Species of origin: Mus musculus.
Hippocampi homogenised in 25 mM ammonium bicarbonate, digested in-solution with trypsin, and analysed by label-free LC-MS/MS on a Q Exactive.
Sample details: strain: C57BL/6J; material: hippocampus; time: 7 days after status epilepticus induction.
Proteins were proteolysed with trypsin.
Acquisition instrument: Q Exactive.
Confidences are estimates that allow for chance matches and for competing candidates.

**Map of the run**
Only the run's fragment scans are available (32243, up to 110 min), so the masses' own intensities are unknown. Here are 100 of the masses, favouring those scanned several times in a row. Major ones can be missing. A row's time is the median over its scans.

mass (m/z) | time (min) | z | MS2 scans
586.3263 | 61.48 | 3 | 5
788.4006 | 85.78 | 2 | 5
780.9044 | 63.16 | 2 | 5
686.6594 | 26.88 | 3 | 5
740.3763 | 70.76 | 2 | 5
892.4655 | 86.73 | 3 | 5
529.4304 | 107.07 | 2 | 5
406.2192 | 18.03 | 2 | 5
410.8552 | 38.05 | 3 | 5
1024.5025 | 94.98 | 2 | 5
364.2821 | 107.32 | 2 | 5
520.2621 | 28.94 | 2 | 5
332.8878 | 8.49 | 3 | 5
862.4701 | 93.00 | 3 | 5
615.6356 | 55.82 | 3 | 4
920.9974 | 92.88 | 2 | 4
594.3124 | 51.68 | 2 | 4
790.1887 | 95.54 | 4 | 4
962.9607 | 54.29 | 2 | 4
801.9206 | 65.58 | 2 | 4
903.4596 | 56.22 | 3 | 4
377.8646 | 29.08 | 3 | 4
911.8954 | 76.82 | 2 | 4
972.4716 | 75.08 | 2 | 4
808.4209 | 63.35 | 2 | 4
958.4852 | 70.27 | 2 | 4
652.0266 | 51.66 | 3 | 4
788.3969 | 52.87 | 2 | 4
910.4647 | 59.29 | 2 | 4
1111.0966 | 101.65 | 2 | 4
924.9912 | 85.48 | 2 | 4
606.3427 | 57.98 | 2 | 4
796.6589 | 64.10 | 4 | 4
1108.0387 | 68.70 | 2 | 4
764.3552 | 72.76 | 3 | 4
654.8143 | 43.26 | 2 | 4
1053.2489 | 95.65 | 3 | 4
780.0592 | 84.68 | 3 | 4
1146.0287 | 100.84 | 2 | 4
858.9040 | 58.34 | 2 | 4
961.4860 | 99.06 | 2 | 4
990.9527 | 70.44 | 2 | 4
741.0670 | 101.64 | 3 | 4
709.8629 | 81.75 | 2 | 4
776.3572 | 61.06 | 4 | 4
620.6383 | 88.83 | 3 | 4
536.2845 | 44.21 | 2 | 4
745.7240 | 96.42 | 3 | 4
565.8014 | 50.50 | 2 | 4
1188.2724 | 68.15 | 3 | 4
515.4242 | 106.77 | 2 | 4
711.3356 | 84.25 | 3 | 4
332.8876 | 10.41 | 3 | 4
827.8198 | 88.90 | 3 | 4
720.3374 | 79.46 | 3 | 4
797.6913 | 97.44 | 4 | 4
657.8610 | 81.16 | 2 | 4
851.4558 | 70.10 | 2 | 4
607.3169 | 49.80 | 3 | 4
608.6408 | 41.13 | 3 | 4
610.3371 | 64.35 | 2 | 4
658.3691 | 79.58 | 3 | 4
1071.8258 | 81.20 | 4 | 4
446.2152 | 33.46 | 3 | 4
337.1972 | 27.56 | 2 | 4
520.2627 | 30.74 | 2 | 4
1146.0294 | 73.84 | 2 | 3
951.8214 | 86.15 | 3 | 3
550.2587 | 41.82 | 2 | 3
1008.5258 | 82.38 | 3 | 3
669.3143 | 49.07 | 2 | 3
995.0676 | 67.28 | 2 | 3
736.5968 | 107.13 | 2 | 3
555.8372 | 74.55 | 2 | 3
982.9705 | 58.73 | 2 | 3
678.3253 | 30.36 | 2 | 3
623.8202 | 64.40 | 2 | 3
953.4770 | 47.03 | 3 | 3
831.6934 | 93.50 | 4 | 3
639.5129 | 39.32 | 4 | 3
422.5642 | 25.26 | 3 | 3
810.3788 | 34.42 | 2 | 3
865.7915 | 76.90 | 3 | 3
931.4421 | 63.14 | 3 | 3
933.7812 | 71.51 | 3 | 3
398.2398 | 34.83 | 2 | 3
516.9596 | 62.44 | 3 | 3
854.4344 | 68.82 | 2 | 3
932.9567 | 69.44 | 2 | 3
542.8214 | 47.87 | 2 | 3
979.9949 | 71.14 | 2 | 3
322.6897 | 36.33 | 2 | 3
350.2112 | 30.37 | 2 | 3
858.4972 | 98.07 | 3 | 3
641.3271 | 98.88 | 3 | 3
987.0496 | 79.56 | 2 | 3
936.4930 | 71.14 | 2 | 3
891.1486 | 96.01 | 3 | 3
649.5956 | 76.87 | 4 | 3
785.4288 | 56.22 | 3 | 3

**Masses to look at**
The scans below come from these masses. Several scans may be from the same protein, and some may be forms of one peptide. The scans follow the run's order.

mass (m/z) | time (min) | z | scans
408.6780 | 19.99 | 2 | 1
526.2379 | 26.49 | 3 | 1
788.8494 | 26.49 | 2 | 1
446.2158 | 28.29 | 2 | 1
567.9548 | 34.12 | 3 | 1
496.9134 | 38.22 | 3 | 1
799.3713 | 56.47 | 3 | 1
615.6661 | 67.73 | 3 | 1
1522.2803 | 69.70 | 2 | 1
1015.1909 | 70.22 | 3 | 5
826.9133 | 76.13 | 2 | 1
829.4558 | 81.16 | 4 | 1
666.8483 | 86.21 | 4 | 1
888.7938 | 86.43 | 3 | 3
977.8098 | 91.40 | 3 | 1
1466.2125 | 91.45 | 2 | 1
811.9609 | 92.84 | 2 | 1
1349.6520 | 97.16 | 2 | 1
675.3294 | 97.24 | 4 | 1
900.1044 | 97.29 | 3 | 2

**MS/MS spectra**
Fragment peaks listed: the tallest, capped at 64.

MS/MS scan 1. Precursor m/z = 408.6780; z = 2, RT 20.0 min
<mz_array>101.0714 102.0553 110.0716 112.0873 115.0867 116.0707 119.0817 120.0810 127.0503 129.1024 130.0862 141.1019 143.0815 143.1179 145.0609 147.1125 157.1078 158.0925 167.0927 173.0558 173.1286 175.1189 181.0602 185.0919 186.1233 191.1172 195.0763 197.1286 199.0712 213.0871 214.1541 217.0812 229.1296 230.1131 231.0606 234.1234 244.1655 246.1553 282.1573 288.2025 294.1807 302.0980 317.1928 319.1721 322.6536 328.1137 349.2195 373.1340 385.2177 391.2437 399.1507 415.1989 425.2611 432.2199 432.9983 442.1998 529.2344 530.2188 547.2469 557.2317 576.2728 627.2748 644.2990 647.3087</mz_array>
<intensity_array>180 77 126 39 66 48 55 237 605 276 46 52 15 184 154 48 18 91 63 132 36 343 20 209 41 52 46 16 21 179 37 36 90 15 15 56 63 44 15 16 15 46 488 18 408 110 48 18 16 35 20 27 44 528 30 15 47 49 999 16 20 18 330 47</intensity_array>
Shortlist:
1) GDPDDAAR 0.99
From: Neurochondrin (Ncdn, Q9Z0E0)
What each peak is: y1 at 175.12; y2 at 246.16; y3 at 317.19; y4 at 432.22; y5 at 547.25; y6 at 644.30; y6 2+ at 322.65; b2 at 173.06; y1-H2O at 157.11; y1-NH3 at 158.09; y2-NH3 at 229.13; y5-H2O at 529.23; y5-NH3 at 530.22; y6-NH3 at 627.27; a2 at 145.06; AA-CO internal at 115.09; AA internal at 143.08; DP-CO internal at 185.09; DP internal at 213.09; DD internal at 231.06; DDA internal at 302.10; DPD internal at 328.11; DDAA internal at 373.13; PDDA internal at 399.15; immonium R-NH3 at 112.09

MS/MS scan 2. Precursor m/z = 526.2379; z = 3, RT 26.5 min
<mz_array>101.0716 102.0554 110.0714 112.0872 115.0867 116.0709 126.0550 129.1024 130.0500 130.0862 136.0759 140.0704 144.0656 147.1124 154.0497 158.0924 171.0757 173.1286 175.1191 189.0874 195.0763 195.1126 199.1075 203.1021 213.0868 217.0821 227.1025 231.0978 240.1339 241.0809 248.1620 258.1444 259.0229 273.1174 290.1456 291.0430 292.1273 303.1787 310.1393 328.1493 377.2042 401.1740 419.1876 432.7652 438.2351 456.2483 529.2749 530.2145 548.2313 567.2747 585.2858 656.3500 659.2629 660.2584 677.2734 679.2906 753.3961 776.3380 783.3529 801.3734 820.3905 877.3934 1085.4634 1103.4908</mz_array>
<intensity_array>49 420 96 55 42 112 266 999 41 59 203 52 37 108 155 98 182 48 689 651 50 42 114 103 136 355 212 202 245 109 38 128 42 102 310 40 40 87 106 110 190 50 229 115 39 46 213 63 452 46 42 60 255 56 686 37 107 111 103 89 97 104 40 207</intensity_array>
Shortlist:
1) SEEKPETVEEEDR 0.99
From: Caytaxin (Atcay, Q8BHE3)
What each peak is: y1 at 175.12; y2 at 290.15; y3 at 419.19; y4 at 548.23; y5 at 677.27; y6 at 776.34; y7 at 877.39; y9 at 1103.49; b2 at 217.08; b7 at 801.37; y1-NH3 at 158.09; y2-NH3 at 273.12; y3-H2O at 401.17; y4-H2O at 530.21; y5-H2O at 659.26; y9-H2O at 1085.46; b7-H2O at 783.35; a2 at 189.09; PE-CO internal at 199.11; ET-CO internal at 203.10; ET-H2O internal at 213.09; PE internal at 227.10; ET internal at 231.10; EK-H2O internal at 240.13; EK internal at 258.14; PET-H2O internal at 310.14; PET internal at 328.15; KPET internal at 456.25; immonium E at 102.06; immonium R-NH3 at 112.09

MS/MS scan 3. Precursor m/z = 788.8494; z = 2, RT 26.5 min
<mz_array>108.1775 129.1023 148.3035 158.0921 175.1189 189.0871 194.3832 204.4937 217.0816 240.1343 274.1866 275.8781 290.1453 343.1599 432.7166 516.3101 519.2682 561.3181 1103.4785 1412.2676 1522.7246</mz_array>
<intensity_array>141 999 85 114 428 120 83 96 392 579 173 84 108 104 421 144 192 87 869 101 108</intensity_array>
Same neutral mass as scan 2, in a different charge state and at about the same time. Recurring here: that scan's b2, y1, y2 and y9.
Shortlist:
1) SEEKPETVEEEDR 0.90
From: Caytaxin (Atcay, Q8BHE3)
What each peak is: y1 at 175.12; y2 at 290.15; y9 at 1103.48; b2 at 217.08; y1-NH3 at 158.09; a2 at 189.09

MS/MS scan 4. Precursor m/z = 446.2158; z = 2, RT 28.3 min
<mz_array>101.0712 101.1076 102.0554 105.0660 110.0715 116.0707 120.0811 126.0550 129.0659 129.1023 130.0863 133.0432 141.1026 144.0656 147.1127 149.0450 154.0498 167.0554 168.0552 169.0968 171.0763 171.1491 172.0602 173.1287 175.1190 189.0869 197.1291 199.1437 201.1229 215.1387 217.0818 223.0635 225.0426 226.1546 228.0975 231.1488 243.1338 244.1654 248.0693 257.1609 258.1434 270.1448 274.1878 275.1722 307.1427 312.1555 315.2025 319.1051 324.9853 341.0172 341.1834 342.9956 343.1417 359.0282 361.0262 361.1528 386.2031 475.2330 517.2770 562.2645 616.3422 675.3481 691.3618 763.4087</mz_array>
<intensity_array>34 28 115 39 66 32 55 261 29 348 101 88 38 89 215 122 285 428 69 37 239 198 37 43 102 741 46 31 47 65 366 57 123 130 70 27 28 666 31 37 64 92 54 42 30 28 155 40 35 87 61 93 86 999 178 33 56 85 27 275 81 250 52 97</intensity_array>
Shortlist:
1) SELSC[Carbamidomethyl]APK 0.99
From: Coronin-1C (Coro1c, Q9WUM4)
What each peak is: y1 at 147.11; y2 at 244.17; y3 at 315.20; y4 at 475.23; y5 at 562.26; y6 at 675.35; b2 at 217.08; y1-H2O at 129.10; y1-NH3 at 130.09; y2-H2O at 226.15; b3-H2O at 312.16; a2 at 189.09; SC[Carbamidomethyl]A internal at 319.11; LSC[Carbamidomethyl]-H2O internal at 343.14; LSC[Carbamidomethyl] internal at 361.15; immonium K at 101.11; immonium E at 102.06; immonium C(cam) at 133.04

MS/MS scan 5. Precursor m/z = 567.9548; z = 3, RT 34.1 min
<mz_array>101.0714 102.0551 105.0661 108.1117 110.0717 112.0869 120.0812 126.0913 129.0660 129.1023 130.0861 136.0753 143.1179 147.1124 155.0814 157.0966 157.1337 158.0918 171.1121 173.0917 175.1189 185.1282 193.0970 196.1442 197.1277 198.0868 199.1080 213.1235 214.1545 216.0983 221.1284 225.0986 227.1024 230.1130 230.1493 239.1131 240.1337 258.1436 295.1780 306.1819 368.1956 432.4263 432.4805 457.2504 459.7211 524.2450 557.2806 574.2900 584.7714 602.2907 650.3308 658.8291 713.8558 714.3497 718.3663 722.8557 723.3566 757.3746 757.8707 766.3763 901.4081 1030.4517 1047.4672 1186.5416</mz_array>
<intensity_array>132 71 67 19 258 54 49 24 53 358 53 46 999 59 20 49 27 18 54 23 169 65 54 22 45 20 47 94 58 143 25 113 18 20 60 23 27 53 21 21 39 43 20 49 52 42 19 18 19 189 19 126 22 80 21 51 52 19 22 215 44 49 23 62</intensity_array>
Shortlist:
1) [Carbamidomethyl]-LSQIGVENTEENRR 0.85
From: Fructose-bisphosphate aldolase C (Aldoc, P05063)
What each peak is: y1 at 175.12; y7 2+ at 459.72; y8 at 1047.47; y8 2+ at 524.25; y10 2+ at 602.29; y11 2+ at 658.83; y12 2+ at 722.86; y13 2+ at 766.38; b1 at 171.11; b2 at 258.14; y1-NH3 at 158.09; y4-NH3 at 557.28; y7-NH3 at 901.41; y8-NH3 at 1030.45; y10-NH3 at 1186.54; y12-H2O 2+ at 713.86; y12-NH3 2+ at 714.35; y13-H2O 2+ at 757.37; y13-NH3 2+ at 757.87; b2-H2O at 240.13; b3-H2O at 368.20; a1 at 143.12; a2 at 230.15; GV-CO internal at 129.10; GV internal at 157.10; SQ-H2O internal at 198.09; SQ internal at 216.10; immonium Q at 101.07; immonium E at 102.06; immonium R-NH3 at 112.09; y12 2+ iso1 at 723.36

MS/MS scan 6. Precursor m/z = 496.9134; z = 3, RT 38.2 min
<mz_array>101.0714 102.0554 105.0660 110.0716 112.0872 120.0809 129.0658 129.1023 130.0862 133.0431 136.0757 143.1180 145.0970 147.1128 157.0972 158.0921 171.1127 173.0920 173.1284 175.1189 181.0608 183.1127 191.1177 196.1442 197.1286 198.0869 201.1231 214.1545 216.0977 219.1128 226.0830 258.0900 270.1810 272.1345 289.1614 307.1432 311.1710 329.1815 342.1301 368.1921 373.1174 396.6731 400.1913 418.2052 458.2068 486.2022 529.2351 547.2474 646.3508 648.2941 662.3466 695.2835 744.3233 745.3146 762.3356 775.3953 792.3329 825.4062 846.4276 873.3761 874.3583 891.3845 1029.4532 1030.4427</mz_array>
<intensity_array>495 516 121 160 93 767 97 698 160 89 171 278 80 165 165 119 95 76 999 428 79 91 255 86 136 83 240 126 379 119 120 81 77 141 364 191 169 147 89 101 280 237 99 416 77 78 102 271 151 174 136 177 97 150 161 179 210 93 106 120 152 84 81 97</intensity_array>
Shortlist:
1) LSQIGVENTEENR 0.99
From: Fructose-bisphosphate aldolase C (Aldoc, P05063)
What each peak is: y1 at 175.12; y2 at 289.16; y3 at 418.21; y4 at 547.25; y5 at 648.29; y6 at 762.34; y7 at 891.38; b2 at 201.12; b3 at 329.18; y1-NH3 at 158.09; y2-NH3 at 272.13; y3-H2O at 400.19; y4-H2O at 529.24; y6-H2O at 744.32; y6-NH3 at 745.31; y7-H2O at 873.38; y7-NH3 at 874.36; y9-H2O at 1029.45; y9-NH3 at 1030.44; b2-H2O at 183.11; b3-H2O at 311.17; a2 at 173.13; IGV internal at 270.18; immonium Q at 101.07; immonium E at 102.06; immonium R-NH3 at 112.09

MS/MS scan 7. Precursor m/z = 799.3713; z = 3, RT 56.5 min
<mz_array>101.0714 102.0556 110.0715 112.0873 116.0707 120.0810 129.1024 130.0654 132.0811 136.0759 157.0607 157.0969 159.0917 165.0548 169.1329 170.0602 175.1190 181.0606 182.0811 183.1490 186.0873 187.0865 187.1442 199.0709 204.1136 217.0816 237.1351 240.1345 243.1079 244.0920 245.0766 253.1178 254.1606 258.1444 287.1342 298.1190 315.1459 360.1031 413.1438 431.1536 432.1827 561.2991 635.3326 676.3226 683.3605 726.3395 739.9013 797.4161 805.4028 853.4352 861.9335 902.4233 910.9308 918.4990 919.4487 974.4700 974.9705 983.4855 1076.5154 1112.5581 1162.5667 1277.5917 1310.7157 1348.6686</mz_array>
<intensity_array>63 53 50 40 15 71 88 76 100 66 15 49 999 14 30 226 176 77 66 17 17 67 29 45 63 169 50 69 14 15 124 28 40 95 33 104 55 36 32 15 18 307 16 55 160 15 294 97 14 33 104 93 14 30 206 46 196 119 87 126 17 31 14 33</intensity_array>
Shortlist:
1) DEWQDEDLPRPLPEDTGVER 0.99
From: Caytaxin (Atcay, Q8BHE3)
What each peak is: y1 at 175.12; y5 at 561.30; y6 at 676.32; y8 at 902.42; y10 at 1112.56; y12 2+ at 683.36; y13 2+ at 739.90; y14 2+ at 797.42; y15 2+ at 861.93; y16 2+ at 919.45; y17 2+ at 983.49; y18 2+ at 1076.52; b2 at 245.08; b3 at 431.15; y2-NH3 at 287.13; y16-NH3 2+ at 910.93; y17-H2O 2+ at 974.47; y17-NH3 2+ at 974.97; b3-H2O at 413.14; a2 at 217.08; GV-CO internal at 129.10; GV internal at 157.10; TGV-H2O internal at 240.13; QD internal at 244.09; PR internal at 254.16; TGV internal at 258.14; WQ internal at 315.15; DED internal at 360.10; immonium Q at 101.07; immonium E at 102.06; immonium R-NH3 at 112.09; immonium W at 159.09

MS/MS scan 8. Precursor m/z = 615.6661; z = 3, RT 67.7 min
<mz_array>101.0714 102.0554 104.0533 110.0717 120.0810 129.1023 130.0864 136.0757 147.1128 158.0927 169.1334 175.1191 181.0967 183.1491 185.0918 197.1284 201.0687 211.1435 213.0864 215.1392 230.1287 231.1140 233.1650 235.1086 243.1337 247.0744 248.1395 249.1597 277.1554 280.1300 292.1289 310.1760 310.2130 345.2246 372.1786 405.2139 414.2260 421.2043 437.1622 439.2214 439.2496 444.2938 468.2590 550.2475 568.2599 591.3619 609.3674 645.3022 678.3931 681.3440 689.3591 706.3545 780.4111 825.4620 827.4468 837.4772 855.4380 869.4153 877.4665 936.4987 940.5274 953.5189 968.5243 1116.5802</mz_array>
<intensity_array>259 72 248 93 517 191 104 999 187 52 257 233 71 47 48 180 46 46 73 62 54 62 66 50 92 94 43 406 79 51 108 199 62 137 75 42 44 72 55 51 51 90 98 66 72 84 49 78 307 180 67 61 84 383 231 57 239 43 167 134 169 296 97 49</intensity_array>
Shortlist:
1) MDELRPLIPVLEEYK 0.99
From: Noelin (Olfm1, O88998)
What each peak is: y1 at 147.11; y2 at 310.18; y3 at 439.22; y4 at 568.26; y5 at 681.34; y6 at 780.41; y7 at 877.47; b2 at 247.07; b5 at 645.30; b7 at 855.44; b8 at 968.52; y1-H2O at 129.10; y1-NH3 at 130.09; y3-H2O at 421.20; y4-H2O at 550.25; a7 at 827.45; a8 at 940.53; IPV internal at 310.21; LEE internal at 372.18; immonium E at 102.06; immonium M at 104.05; immonium Y at 136.08

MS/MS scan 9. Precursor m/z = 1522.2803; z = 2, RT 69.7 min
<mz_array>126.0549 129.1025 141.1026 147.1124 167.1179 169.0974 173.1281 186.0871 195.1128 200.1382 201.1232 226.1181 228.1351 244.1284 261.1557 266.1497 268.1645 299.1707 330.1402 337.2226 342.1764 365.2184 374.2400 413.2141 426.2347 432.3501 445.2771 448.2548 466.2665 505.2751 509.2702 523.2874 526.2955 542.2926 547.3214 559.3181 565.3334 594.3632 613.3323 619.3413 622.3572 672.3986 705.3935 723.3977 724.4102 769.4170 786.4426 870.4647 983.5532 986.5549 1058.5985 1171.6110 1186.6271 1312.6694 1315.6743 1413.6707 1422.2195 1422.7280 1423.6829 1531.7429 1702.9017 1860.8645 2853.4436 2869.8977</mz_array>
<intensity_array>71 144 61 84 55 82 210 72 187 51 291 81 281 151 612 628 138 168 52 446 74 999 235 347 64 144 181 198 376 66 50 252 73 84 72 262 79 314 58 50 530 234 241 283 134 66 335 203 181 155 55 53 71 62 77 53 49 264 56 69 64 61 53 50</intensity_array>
Shortlist:
1) TVPPAVTGVTFLSGGQSEEEASINLNAINK 0.99
From: Fructose-bisphosphate aldolase A (Aldoa, P05064)
What each peak is: y1 at 147.11; y2 at 261.16; y3 at 374.24; y4 at 445.28; y5 at 559.32; y6 at 672.40; y7 at 786.44; y9 at 986.55; y11 at 1186.63; y12 at 1315.67; y14 at 1531.74; y18 at 1860.86; y28 2+ at 1422.22; b2 at 201.12; b5 at 466.27; b6 at 565.33; b8 at 723.40; y1-H2O at 129.10; y2-NH3 at 244.13; y5-NH3 at 542.29; y7-NH3 at 769.42; b5-H2O at 448.25; b6-H2O at 547.32; b8-H2O at 705.39; a2 at 173.13; PPA internal at 266.15; PAV internal at 268.16; LNA internal at 299.17; SGGQ internal at 330.14; NLN internal at 342.18; VPPA internal at 365.22; NLNA internal at 413.21; PAVTG internal at 426.23; PPAVTG internal at 523.29

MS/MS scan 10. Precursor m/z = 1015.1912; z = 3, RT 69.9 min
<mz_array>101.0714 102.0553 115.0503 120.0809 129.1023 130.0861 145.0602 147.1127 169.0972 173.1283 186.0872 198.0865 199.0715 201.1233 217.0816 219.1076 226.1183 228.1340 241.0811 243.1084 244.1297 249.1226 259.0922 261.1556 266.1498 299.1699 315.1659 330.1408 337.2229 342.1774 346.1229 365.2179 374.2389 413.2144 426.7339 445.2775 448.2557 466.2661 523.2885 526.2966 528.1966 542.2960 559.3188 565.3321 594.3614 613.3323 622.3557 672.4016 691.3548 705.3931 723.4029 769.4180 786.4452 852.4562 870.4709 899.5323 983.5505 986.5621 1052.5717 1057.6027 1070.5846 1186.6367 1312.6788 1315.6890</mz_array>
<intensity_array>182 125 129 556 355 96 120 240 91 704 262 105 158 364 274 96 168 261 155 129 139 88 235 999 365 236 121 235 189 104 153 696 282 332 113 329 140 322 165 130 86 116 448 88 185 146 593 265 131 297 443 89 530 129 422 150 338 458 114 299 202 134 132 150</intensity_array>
The same neutral mass as scan 9, in a different charge state and at about the same time. Shared peaks include that scan's y3, y4, y5, y6, y7, y9, y11 and y12.
Shortlist:
1) TVPPAVTGVTFLSGGQSEEEASINLNAINK 0.99
From: Fructose-bisphosphate aldolase A (Aldoa, P05064)
What each peak is: y1 at 147.11; y2 at 261.16; y3 at 374.24; y4 at 445.28; y5 at 559.32; y6 at 672.40; y7 at 786.45; y8 at 899.53; y9 at 986.56; y10 at 1057.60; y11 at 1186.64; y12 at 1315.69; b2 at 201.12; b5 at 466.27; b6 at 565.33; b8 at 723.40; b11 at 1070.58; y1-H2O at 129.10; y1-NH3 at 130.09; y2-NH3 at 244.13; y5-NH3 at 542.30; y7-NH3 at 769.42; b5-H2O at 448.26; b8-H2O at 705.39; b11-H2O at 1052.57; a2 at 173.13; GG internal at 115.05; SG internal at 145.06; PA internal at 169.10; GQ internal at 186.09; SE-H2O internal at 199.07; SE internal at 217.08; IN internal at 228.13; EE-H2O internal at 241.08; GGQ internal at 243.11; TF internal at 249.12; EE internal at 259.09; PPA internal at 266.15; LNA internal at 299.17; SIN internal at 315.17; SGGQ internal at 330.14; NLN internal at 342.18; SEE internal at 346.12; VPPA internal at 365.22; NLNA internal at 413.21; PPAVTG internal at 523.29; immonium Q at 101.07; immonium E at 102.06; immonium F at 120.08

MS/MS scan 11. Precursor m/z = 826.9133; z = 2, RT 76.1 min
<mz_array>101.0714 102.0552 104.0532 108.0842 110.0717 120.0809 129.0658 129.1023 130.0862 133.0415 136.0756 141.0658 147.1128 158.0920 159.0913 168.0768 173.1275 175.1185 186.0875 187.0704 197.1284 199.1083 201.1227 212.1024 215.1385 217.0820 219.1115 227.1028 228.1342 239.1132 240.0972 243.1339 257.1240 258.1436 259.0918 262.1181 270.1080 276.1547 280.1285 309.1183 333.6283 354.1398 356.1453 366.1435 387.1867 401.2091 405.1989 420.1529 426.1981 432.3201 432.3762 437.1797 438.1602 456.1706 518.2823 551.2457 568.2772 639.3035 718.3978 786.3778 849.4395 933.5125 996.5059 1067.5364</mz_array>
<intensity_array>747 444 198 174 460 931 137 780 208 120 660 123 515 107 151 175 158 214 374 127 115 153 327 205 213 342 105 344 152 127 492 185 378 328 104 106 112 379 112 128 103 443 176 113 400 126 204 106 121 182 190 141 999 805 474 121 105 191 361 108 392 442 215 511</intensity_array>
Shortlist:
1) QGADTLAFMSLLEEK 0.99
From: Metaxin-1 (Mtx1, P47802)
What each peak is: y1 at 147.11; y2 at 276.15; y3 at 405.20; y4 at 518.28; y6 at 718.40; y7 at 849.44; y8 at 996.51; y9 at 1067.54; b2 at 186.09; b3 at 257.12; y1-H2O at 129.10; y1-NH3 at 130.09; y2-H2O at 258.14; y3-H2O at 387.19; b2-H2O at 168.08; b3-H2O at 239.11; b3-NH3 at 240.10; b4-H2O at 354.14; b5-NH3 at 456.17; b6-H2O at 568.28; b7-H2O at 639.30; b8-H2O at 786.38; a1 at 101.07; a2 at 158.09; GA internal at 129.07; SL-CO internal at 173.13; AD internal at 187.07; TL-H2O internal at 197.13; SL internal at 201.12; TL internal at 215.14; DT internal at 217.08; AF internal at 219.11; LE internal at 243.13; EE internal at 259.09; immonium E at 102.06; immonium M at 104.05; immonium F at 120.08

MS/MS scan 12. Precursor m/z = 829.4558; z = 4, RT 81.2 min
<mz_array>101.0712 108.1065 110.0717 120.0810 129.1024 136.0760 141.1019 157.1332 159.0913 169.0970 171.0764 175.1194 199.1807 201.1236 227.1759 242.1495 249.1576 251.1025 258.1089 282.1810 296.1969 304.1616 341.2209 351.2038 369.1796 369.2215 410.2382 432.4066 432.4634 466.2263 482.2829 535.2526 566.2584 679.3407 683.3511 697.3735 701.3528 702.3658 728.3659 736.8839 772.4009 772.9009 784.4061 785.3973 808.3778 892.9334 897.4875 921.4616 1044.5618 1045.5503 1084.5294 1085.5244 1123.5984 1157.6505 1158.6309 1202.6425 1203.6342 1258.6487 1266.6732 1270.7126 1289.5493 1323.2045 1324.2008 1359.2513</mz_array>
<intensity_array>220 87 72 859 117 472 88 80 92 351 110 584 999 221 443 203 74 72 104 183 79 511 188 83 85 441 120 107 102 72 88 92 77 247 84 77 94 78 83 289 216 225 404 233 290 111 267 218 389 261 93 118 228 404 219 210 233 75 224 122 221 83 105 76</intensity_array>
Shortlist:
1) LLSTSPALQGTPASRGFFAAAILFLSQSHVAR 0.90
From: Neurochondrin (Ncdn, Q9Z0E0)
What each peak is: y1 at 175.12; y4 at 482.28; y6 at 697.37; y7 at 784.41; y8 at 897.49; y9 at 1044.56; y10 at 1157.65; y11 at 1270.71; y21 2+ at 1123.60; y23 2+ at 1202.64; y24 2+ at 1266.67; y25 2+ at 1323.20; b2 at 227.18; b3-H2O at 296.20; a2 at 199.18; PA-CO internal at 141.10; PA internal at 169.10; LS internal at 201.12; LQ internal at 242.15; PAL internal at 282.18; PALQ internal at 410.24; immonium Q at 101.07; immonium H at 110.07; immonium F at 120.08

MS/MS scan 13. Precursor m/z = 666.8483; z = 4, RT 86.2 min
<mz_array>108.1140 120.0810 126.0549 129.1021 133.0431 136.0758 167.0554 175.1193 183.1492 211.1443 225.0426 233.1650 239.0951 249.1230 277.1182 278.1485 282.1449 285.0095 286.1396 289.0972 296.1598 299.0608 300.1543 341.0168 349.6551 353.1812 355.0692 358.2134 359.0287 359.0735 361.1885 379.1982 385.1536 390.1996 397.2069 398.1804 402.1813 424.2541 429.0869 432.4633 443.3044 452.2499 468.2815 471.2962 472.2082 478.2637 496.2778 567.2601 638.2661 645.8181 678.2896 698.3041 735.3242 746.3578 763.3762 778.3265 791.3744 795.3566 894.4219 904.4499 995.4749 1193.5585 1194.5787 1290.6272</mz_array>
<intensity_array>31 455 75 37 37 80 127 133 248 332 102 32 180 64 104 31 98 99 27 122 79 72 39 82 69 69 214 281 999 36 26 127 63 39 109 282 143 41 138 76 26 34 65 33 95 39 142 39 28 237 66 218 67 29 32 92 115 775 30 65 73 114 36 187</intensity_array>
Shortlist:
1) FELC[Carbamidomethyl]QLLPLFLPPTTVPPEC[Carbamidomethyl]HR 0.99
From: Neurochondrin (Ncdn, Q9Z0E0)
What each peak is: y1 at 175.12; y3 at 472.21; y5 at 698.30; y5 2+ at 349.66; y6 at 795.36; y6 2+ at 398.18; y7 at 894.42; y8 at 995.47; y10 at 1193.56; y11 at 1290.63; y11 2+ at 645.82; b2 at 277.12; b3 at 390.20; b5 at 678.29; b6 at 791.37; b7 at 904.45; y6-NH3 at 778.33; a2 at 249.12; a6 at 763.38; PPT-H2O internal at 278.15; PTT-H2O internal at 282.14; PPT internal at 296.16; PTT internal at 300.15; PLF internal at 358.21; PPTT internal at 397.21; LC[Carbamidomethyl]Q internal at 402.18; LPLF internal at 471.30; PPTTV internal at 496.28; immonium F at 120.08; immonium C(cam) at 133.04

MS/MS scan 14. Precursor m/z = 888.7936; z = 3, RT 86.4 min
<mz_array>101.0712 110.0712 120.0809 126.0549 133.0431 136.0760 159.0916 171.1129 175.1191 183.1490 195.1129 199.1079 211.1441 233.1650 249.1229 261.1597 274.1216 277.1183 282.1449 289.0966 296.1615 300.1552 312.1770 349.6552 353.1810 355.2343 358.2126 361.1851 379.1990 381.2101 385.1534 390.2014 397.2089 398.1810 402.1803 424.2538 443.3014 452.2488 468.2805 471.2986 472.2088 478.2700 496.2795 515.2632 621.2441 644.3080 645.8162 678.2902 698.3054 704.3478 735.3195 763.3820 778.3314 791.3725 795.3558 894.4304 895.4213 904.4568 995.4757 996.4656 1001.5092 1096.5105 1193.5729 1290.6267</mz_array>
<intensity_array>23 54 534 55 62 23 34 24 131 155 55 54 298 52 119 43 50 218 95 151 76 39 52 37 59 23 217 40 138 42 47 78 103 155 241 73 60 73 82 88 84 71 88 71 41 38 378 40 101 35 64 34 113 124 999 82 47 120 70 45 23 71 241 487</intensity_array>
Same neutral mass as scan 13, at another charge and at about the same time. Shared peaks include scan 13's y5 2+, y6, y6 2+, y7, y8, y10, y11 and y11 2+.
Shortlist:
1) FELC[Carbamidomethyl]QLLPLFLPPTTVPPEC[Carbamidomethyl]HR 0.99
From: Neurochondrin (Ncdn, Q9Z0E0)
What each peak is: y1 at 175.12; y2 at 312.18; y3 at 472.21; y5 at 698.31; y5 2+ at 349.66; y6 at 795.36; y6 2+ at 398.18; y7 at 894.43; y8 at 995.48; y9 at 1096.51; y10 at 1193.57; y11 at 1290.63; y11 2+ at 645.82; b2 at 277.12; b3 at 390.20; b5 at 678.29; b6 at 791.37; b7 at 904.46; b8 at 1001.51; y6-NH3 at 778.33; a2 at 249.12; a6 at 763.38; PT-CO internal at 171.11; LP-CO internal at 183.15; PP internal at 195.11; PT internal at 199.11; LP internal at 211.14; LF-CO internal at 233.17; LF internal at 261.16; LC[Carbamidomethyl] internal at 274.12; PTT-H2O internal at 282.14; C[Carbamidomethyl]Q internal at 289.10; PPT internal at 296.16; PTT internal at 300.16; QLL internal at 355.23; PLF internal at 358.21; PPTT internal at 397.21; LC[Carbamidomethyl]Q internal at 402.18; LPLF internal at 471.30; PPTTV internal at 496.28; LC[Carbamidomethyl]QL internal at 515.26; PPEC[Carbamidomethyl]H internal at 621.24; immonium Q at 101.07; immonium H at 110.07; immonium F at 120.08; immonium C(cam) at 133.04

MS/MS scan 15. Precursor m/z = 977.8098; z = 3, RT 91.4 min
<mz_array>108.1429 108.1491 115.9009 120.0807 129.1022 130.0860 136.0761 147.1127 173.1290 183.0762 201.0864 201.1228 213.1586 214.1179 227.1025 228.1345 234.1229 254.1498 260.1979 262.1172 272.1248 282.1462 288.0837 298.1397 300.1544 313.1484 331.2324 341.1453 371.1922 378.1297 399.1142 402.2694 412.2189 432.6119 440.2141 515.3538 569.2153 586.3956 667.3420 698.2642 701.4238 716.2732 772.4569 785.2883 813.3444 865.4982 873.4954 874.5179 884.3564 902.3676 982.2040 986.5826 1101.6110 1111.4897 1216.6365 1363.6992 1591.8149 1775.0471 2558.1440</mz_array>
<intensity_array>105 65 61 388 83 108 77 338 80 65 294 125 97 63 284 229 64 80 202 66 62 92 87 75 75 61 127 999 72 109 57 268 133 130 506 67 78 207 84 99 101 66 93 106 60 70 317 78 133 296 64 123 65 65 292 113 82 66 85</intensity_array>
Shortlist:
1) EAVGDDESVPENVLNFDDLTADALAALK 0.99
From: Serine--tRNA ligase, cytoplasmic (Sars1, P26638)
What each peak is: y1 at 147.11; y2 at 260.20; y3 at 331.23; y4 at 402.27; y5 at 515.35; y6 at 586.40; y7 at 701.42; y8 at 772.46; y9 at 873.50; y10 at 986.58; y11 at 1101.61; y12 at 1216.64; y13 at 1363.70; b2 at 201.09; b3 at 300.15; b7 at 716.27; b9 at 902.37; y1-H2O at 129.10; y1-NH3 at 130.09; b2-H2O at 183.08; b3-H2O at 282.15; b6-H2O at 569.22; b7-H2O at 698.26; b8-H2O at 785.29; b9-H2O at 884.36; VL internal at 213.16; NV internal at 214.12; PE internal at 227.10; LN internal at 228.13; NF-CO internal at 234.12; NF internal at 262.12; VGD internal at 272.12; GDD internal at 288.08; PEN internal at 341.15; ADAL internal at 371.19; FDD internal at 378.13; VPEN internal at 440.21; PENVLN internal at 667.34; immonium F at 120.08

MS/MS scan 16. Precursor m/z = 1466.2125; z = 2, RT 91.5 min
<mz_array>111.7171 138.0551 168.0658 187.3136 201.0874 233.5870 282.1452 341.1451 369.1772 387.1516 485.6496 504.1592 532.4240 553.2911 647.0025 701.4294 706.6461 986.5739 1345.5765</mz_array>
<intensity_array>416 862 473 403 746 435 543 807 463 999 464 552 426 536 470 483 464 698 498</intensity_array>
Same neutral mass as scan 15, at another charge and at about the same time. Shared peaks include scan 15's b2, y7 and y10.
Shortlist:
1) EAVGDDESVPENVLNFDDLTADALAALK 0.60
From: Serine--tRNA ligase, cytoplasmic (Sars1, P26638), if the peptide is right
What each peak is: y7 at 701.43; y10 at 986.57; b2 at 201.09; b3-H2O at 282.15; PEN internal at 341.15; VGDD internal at 387.15

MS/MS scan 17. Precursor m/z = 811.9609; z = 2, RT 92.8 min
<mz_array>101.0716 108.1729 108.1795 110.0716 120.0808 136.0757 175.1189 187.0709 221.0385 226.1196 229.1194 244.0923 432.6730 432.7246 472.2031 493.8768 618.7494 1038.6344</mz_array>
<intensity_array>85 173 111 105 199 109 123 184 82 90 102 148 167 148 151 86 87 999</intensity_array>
Shortlist:
1) ADGLDIPQLLEAVLR 0.90
From: Fucose mutarotase (Fuom, Q8R2K1)
What each peak is: y1 at 175.12; y9 at 1038.63; b2 at 187.07; b3 at 244.09; b5 at 472.20; PQ internal at 226.12; LD internal at 229.12; immonium Q at 101.07

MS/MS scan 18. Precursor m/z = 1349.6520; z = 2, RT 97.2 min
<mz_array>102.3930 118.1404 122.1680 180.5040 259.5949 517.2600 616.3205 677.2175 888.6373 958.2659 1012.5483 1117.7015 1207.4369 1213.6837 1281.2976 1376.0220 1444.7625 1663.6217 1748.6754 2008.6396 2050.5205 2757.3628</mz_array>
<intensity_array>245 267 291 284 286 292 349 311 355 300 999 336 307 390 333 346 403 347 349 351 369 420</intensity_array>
Shortlist:
1) DAC[Carbamidomethyl]FTSLMNTLMTSLPSLVQQQGR 0.60
From: Neurochondrin (Ncdn, Q9Z0E0), if the peptide is right
What each peak is: y5 at 616.32; y9 at 1012.55; y13 at 1444.76

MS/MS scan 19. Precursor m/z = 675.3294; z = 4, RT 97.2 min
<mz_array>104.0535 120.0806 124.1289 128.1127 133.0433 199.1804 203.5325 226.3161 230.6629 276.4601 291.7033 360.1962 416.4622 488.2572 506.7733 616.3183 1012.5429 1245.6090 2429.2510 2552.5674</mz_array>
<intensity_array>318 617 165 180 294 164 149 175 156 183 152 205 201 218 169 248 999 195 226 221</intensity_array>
Shortlist:
1) DAC[Carbamidomethyl]FTSLMNTLMTSLPSLVQQQGR 0.60
From: Neurochondrin (Ncdn, Q9Z0E0), if the peptide is right
What each peak is: y3 at 360.20; y4 at 488.26; y5 at 616.32; y9 at 1012.54; y9 2+ at 506.77; immonium M at 104.05; immonium F at 120.08; immonium C(cam) at 133.04

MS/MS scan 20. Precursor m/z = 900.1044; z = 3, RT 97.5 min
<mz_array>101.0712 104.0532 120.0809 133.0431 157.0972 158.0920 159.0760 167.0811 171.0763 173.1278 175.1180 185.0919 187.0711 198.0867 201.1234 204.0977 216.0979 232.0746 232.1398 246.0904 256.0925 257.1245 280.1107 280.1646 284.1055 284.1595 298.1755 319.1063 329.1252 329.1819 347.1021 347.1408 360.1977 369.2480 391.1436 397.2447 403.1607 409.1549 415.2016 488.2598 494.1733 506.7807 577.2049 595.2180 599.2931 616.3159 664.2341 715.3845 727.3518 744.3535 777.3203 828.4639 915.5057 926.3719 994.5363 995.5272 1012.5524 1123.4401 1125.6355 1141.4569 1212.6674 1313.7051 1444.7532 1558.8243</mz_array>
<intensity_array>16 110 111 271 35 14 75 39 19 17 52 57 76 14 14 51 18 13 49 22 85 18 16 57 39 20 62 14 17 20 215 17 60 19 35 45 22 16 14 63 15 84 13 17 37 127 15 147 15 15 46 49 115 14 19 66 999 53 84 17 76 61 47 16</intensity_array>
Shortlist:
1) DAC[Carbamidomethyl]FTSLMNTLMTSLPSLVQQQGR 0.99
From: Neurochondrin (Ncdn, Q9Z0E0)
What each peak is: y1 at 175.12; y2 at 232.14; y3 at 360.20; y4 at 488.26; y5 at 616.32; y6 at 715.38; y7 at 828.46; y8 at 915.51; y9 at 1012.55; y9 2+ at 506.78; y10 at 1125.64; y11 at 1212.67; y12 at 1313.71; y13 at 1444.75; b2 at 187.07; b3 at 347.10; b4 at 494.17; b5 at 595.22; b8 at 926.37; b10 at 1141.46; y1-NH3 at 158.09; y5-NH3 at 599.29; y9-H2O at 994.54; y9-NH3 at 995.53; b5-H2O at 577.20; b6-H2O at 664.23; b7-H2O at 777.32; b10-H2O at 1123.44; a2 at 159.08; a3 at 319.11; PS-CO internal at 157.10; PS-H2O internal at 167.08; SL-CO internal at 173.13; PS internal at 185.09; NT-H2O internal at 198.09; SL internal at 201.12; NT internal at 216.10; AC[Carbamidomethyl] internal at 232.07; MN internal at 246.09; QQ internal at 257.12; SLP-H2O internal at 280.16; SLP internal at 298.18; MNT-H2O internal at 329.13; NTL internal at 329.18; MNT internal at 347.14; C[Carbamidomethyl]FT-H2O internal at 391.14; PSLV internal at 397.24; C[Carbamidomethyl]FT internal at 409.15; immonium Q at 101.07; immonium M at 104.05; immonium F at 120.08; immonium C(cam) at 133.04

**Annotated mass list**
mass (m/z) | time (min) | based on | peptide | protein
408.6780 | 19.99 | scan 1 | GDPDDAAR | Ncdn
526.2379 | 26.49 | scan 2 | SEEKPETVEEEDR | Atcay
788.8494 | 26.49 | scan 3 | SEEKPETVEEEDR | Atcay
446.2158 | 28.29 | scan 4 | SELSC[Carbamidomethyl]APK | Coro1c
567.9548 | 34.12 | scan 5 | [Carbamidomethyl]-LSQIGVENTEENRR | Aldoc
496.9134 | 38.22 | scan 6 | LSQIGVENTEENR | Aldoc
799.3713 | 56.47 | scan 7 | DEWQDEDLPRPLPEDTGVER | Atcay
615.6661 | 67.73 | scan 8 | MDELRPLIPVLEEYK | Olfm1
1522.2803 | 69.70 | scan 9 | TVPPAVTGVTFLSGGQSEEEASINLNAINK | Aldoa
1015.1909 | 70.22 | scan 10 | TVPPAVTGVTFLSGGQSEEEASINLNAINK | Aldoa
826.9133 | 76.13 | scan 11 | QGADTLAFMSLLEEK | Mtx1
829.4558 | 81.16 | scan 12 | LLSTSPALQGTPASRGFFAAAILFLSQSHVAR | Ncdn
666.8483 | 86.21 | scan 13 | FELC[Carbamidomethyl]QLLPLFLPPTTVPPEC[Carbamidomethyl]HR | Ncdn
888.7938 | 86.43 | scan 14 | FELC[Carbamidomethyl]QLLPLFLPPTTVPPEC[Carbamidomethyl]HR | Ncdn
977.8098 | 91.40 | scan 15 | EAVGDDESVPENVLNFDDLTADALAALK | Sars1
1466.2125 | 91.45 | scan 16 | EAVGDDESVPENVLNFDDLTADALAALK (uncertain) | Sars1, if the peptide is right
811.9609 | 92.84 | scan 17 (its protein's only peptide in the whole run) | ADGLDIPQLLEAVLR | Fuom (rests on one peptide)
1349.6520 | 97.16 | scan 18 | DAC[Carbamidomethyl]FTSLMNTLMTSLPSLVQQQGR (uncertain) | Ncdn, if the peptide is right
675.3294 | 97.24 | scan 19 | DAC[Carbamidomethyl]FTSLMNTLMTSLPSLVQQQGR (uncertain) | Ncdn, if the peptide is right
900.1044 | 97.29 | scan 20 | DAC[Carbamidomethyl]FTSLMNTLMTSLPSLVQQQGR | Ncdn

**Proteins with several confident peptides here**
- Scans 1, 12, 13, 14 and 20: 4 peptides of Neurochondrin (Ncdn, Q9Z0E0). These scans cover residues 141-148, 238-259, 539-562 and 579-610 of its 729 residues. Scans 18 and 19 may belong here too.
- Scans 2, 3 and 7: 2 peptides of Caytaxin (Atcay, Q8BHE3). These scans cover residues 17-36 and 347-359 of its 372 residues.
- Scans 5 and 6: 2 peptides of Fructose-bisphosphate aldolase C (Aldoc, P05063). These scans cover residues 44-57 of its 363 residues.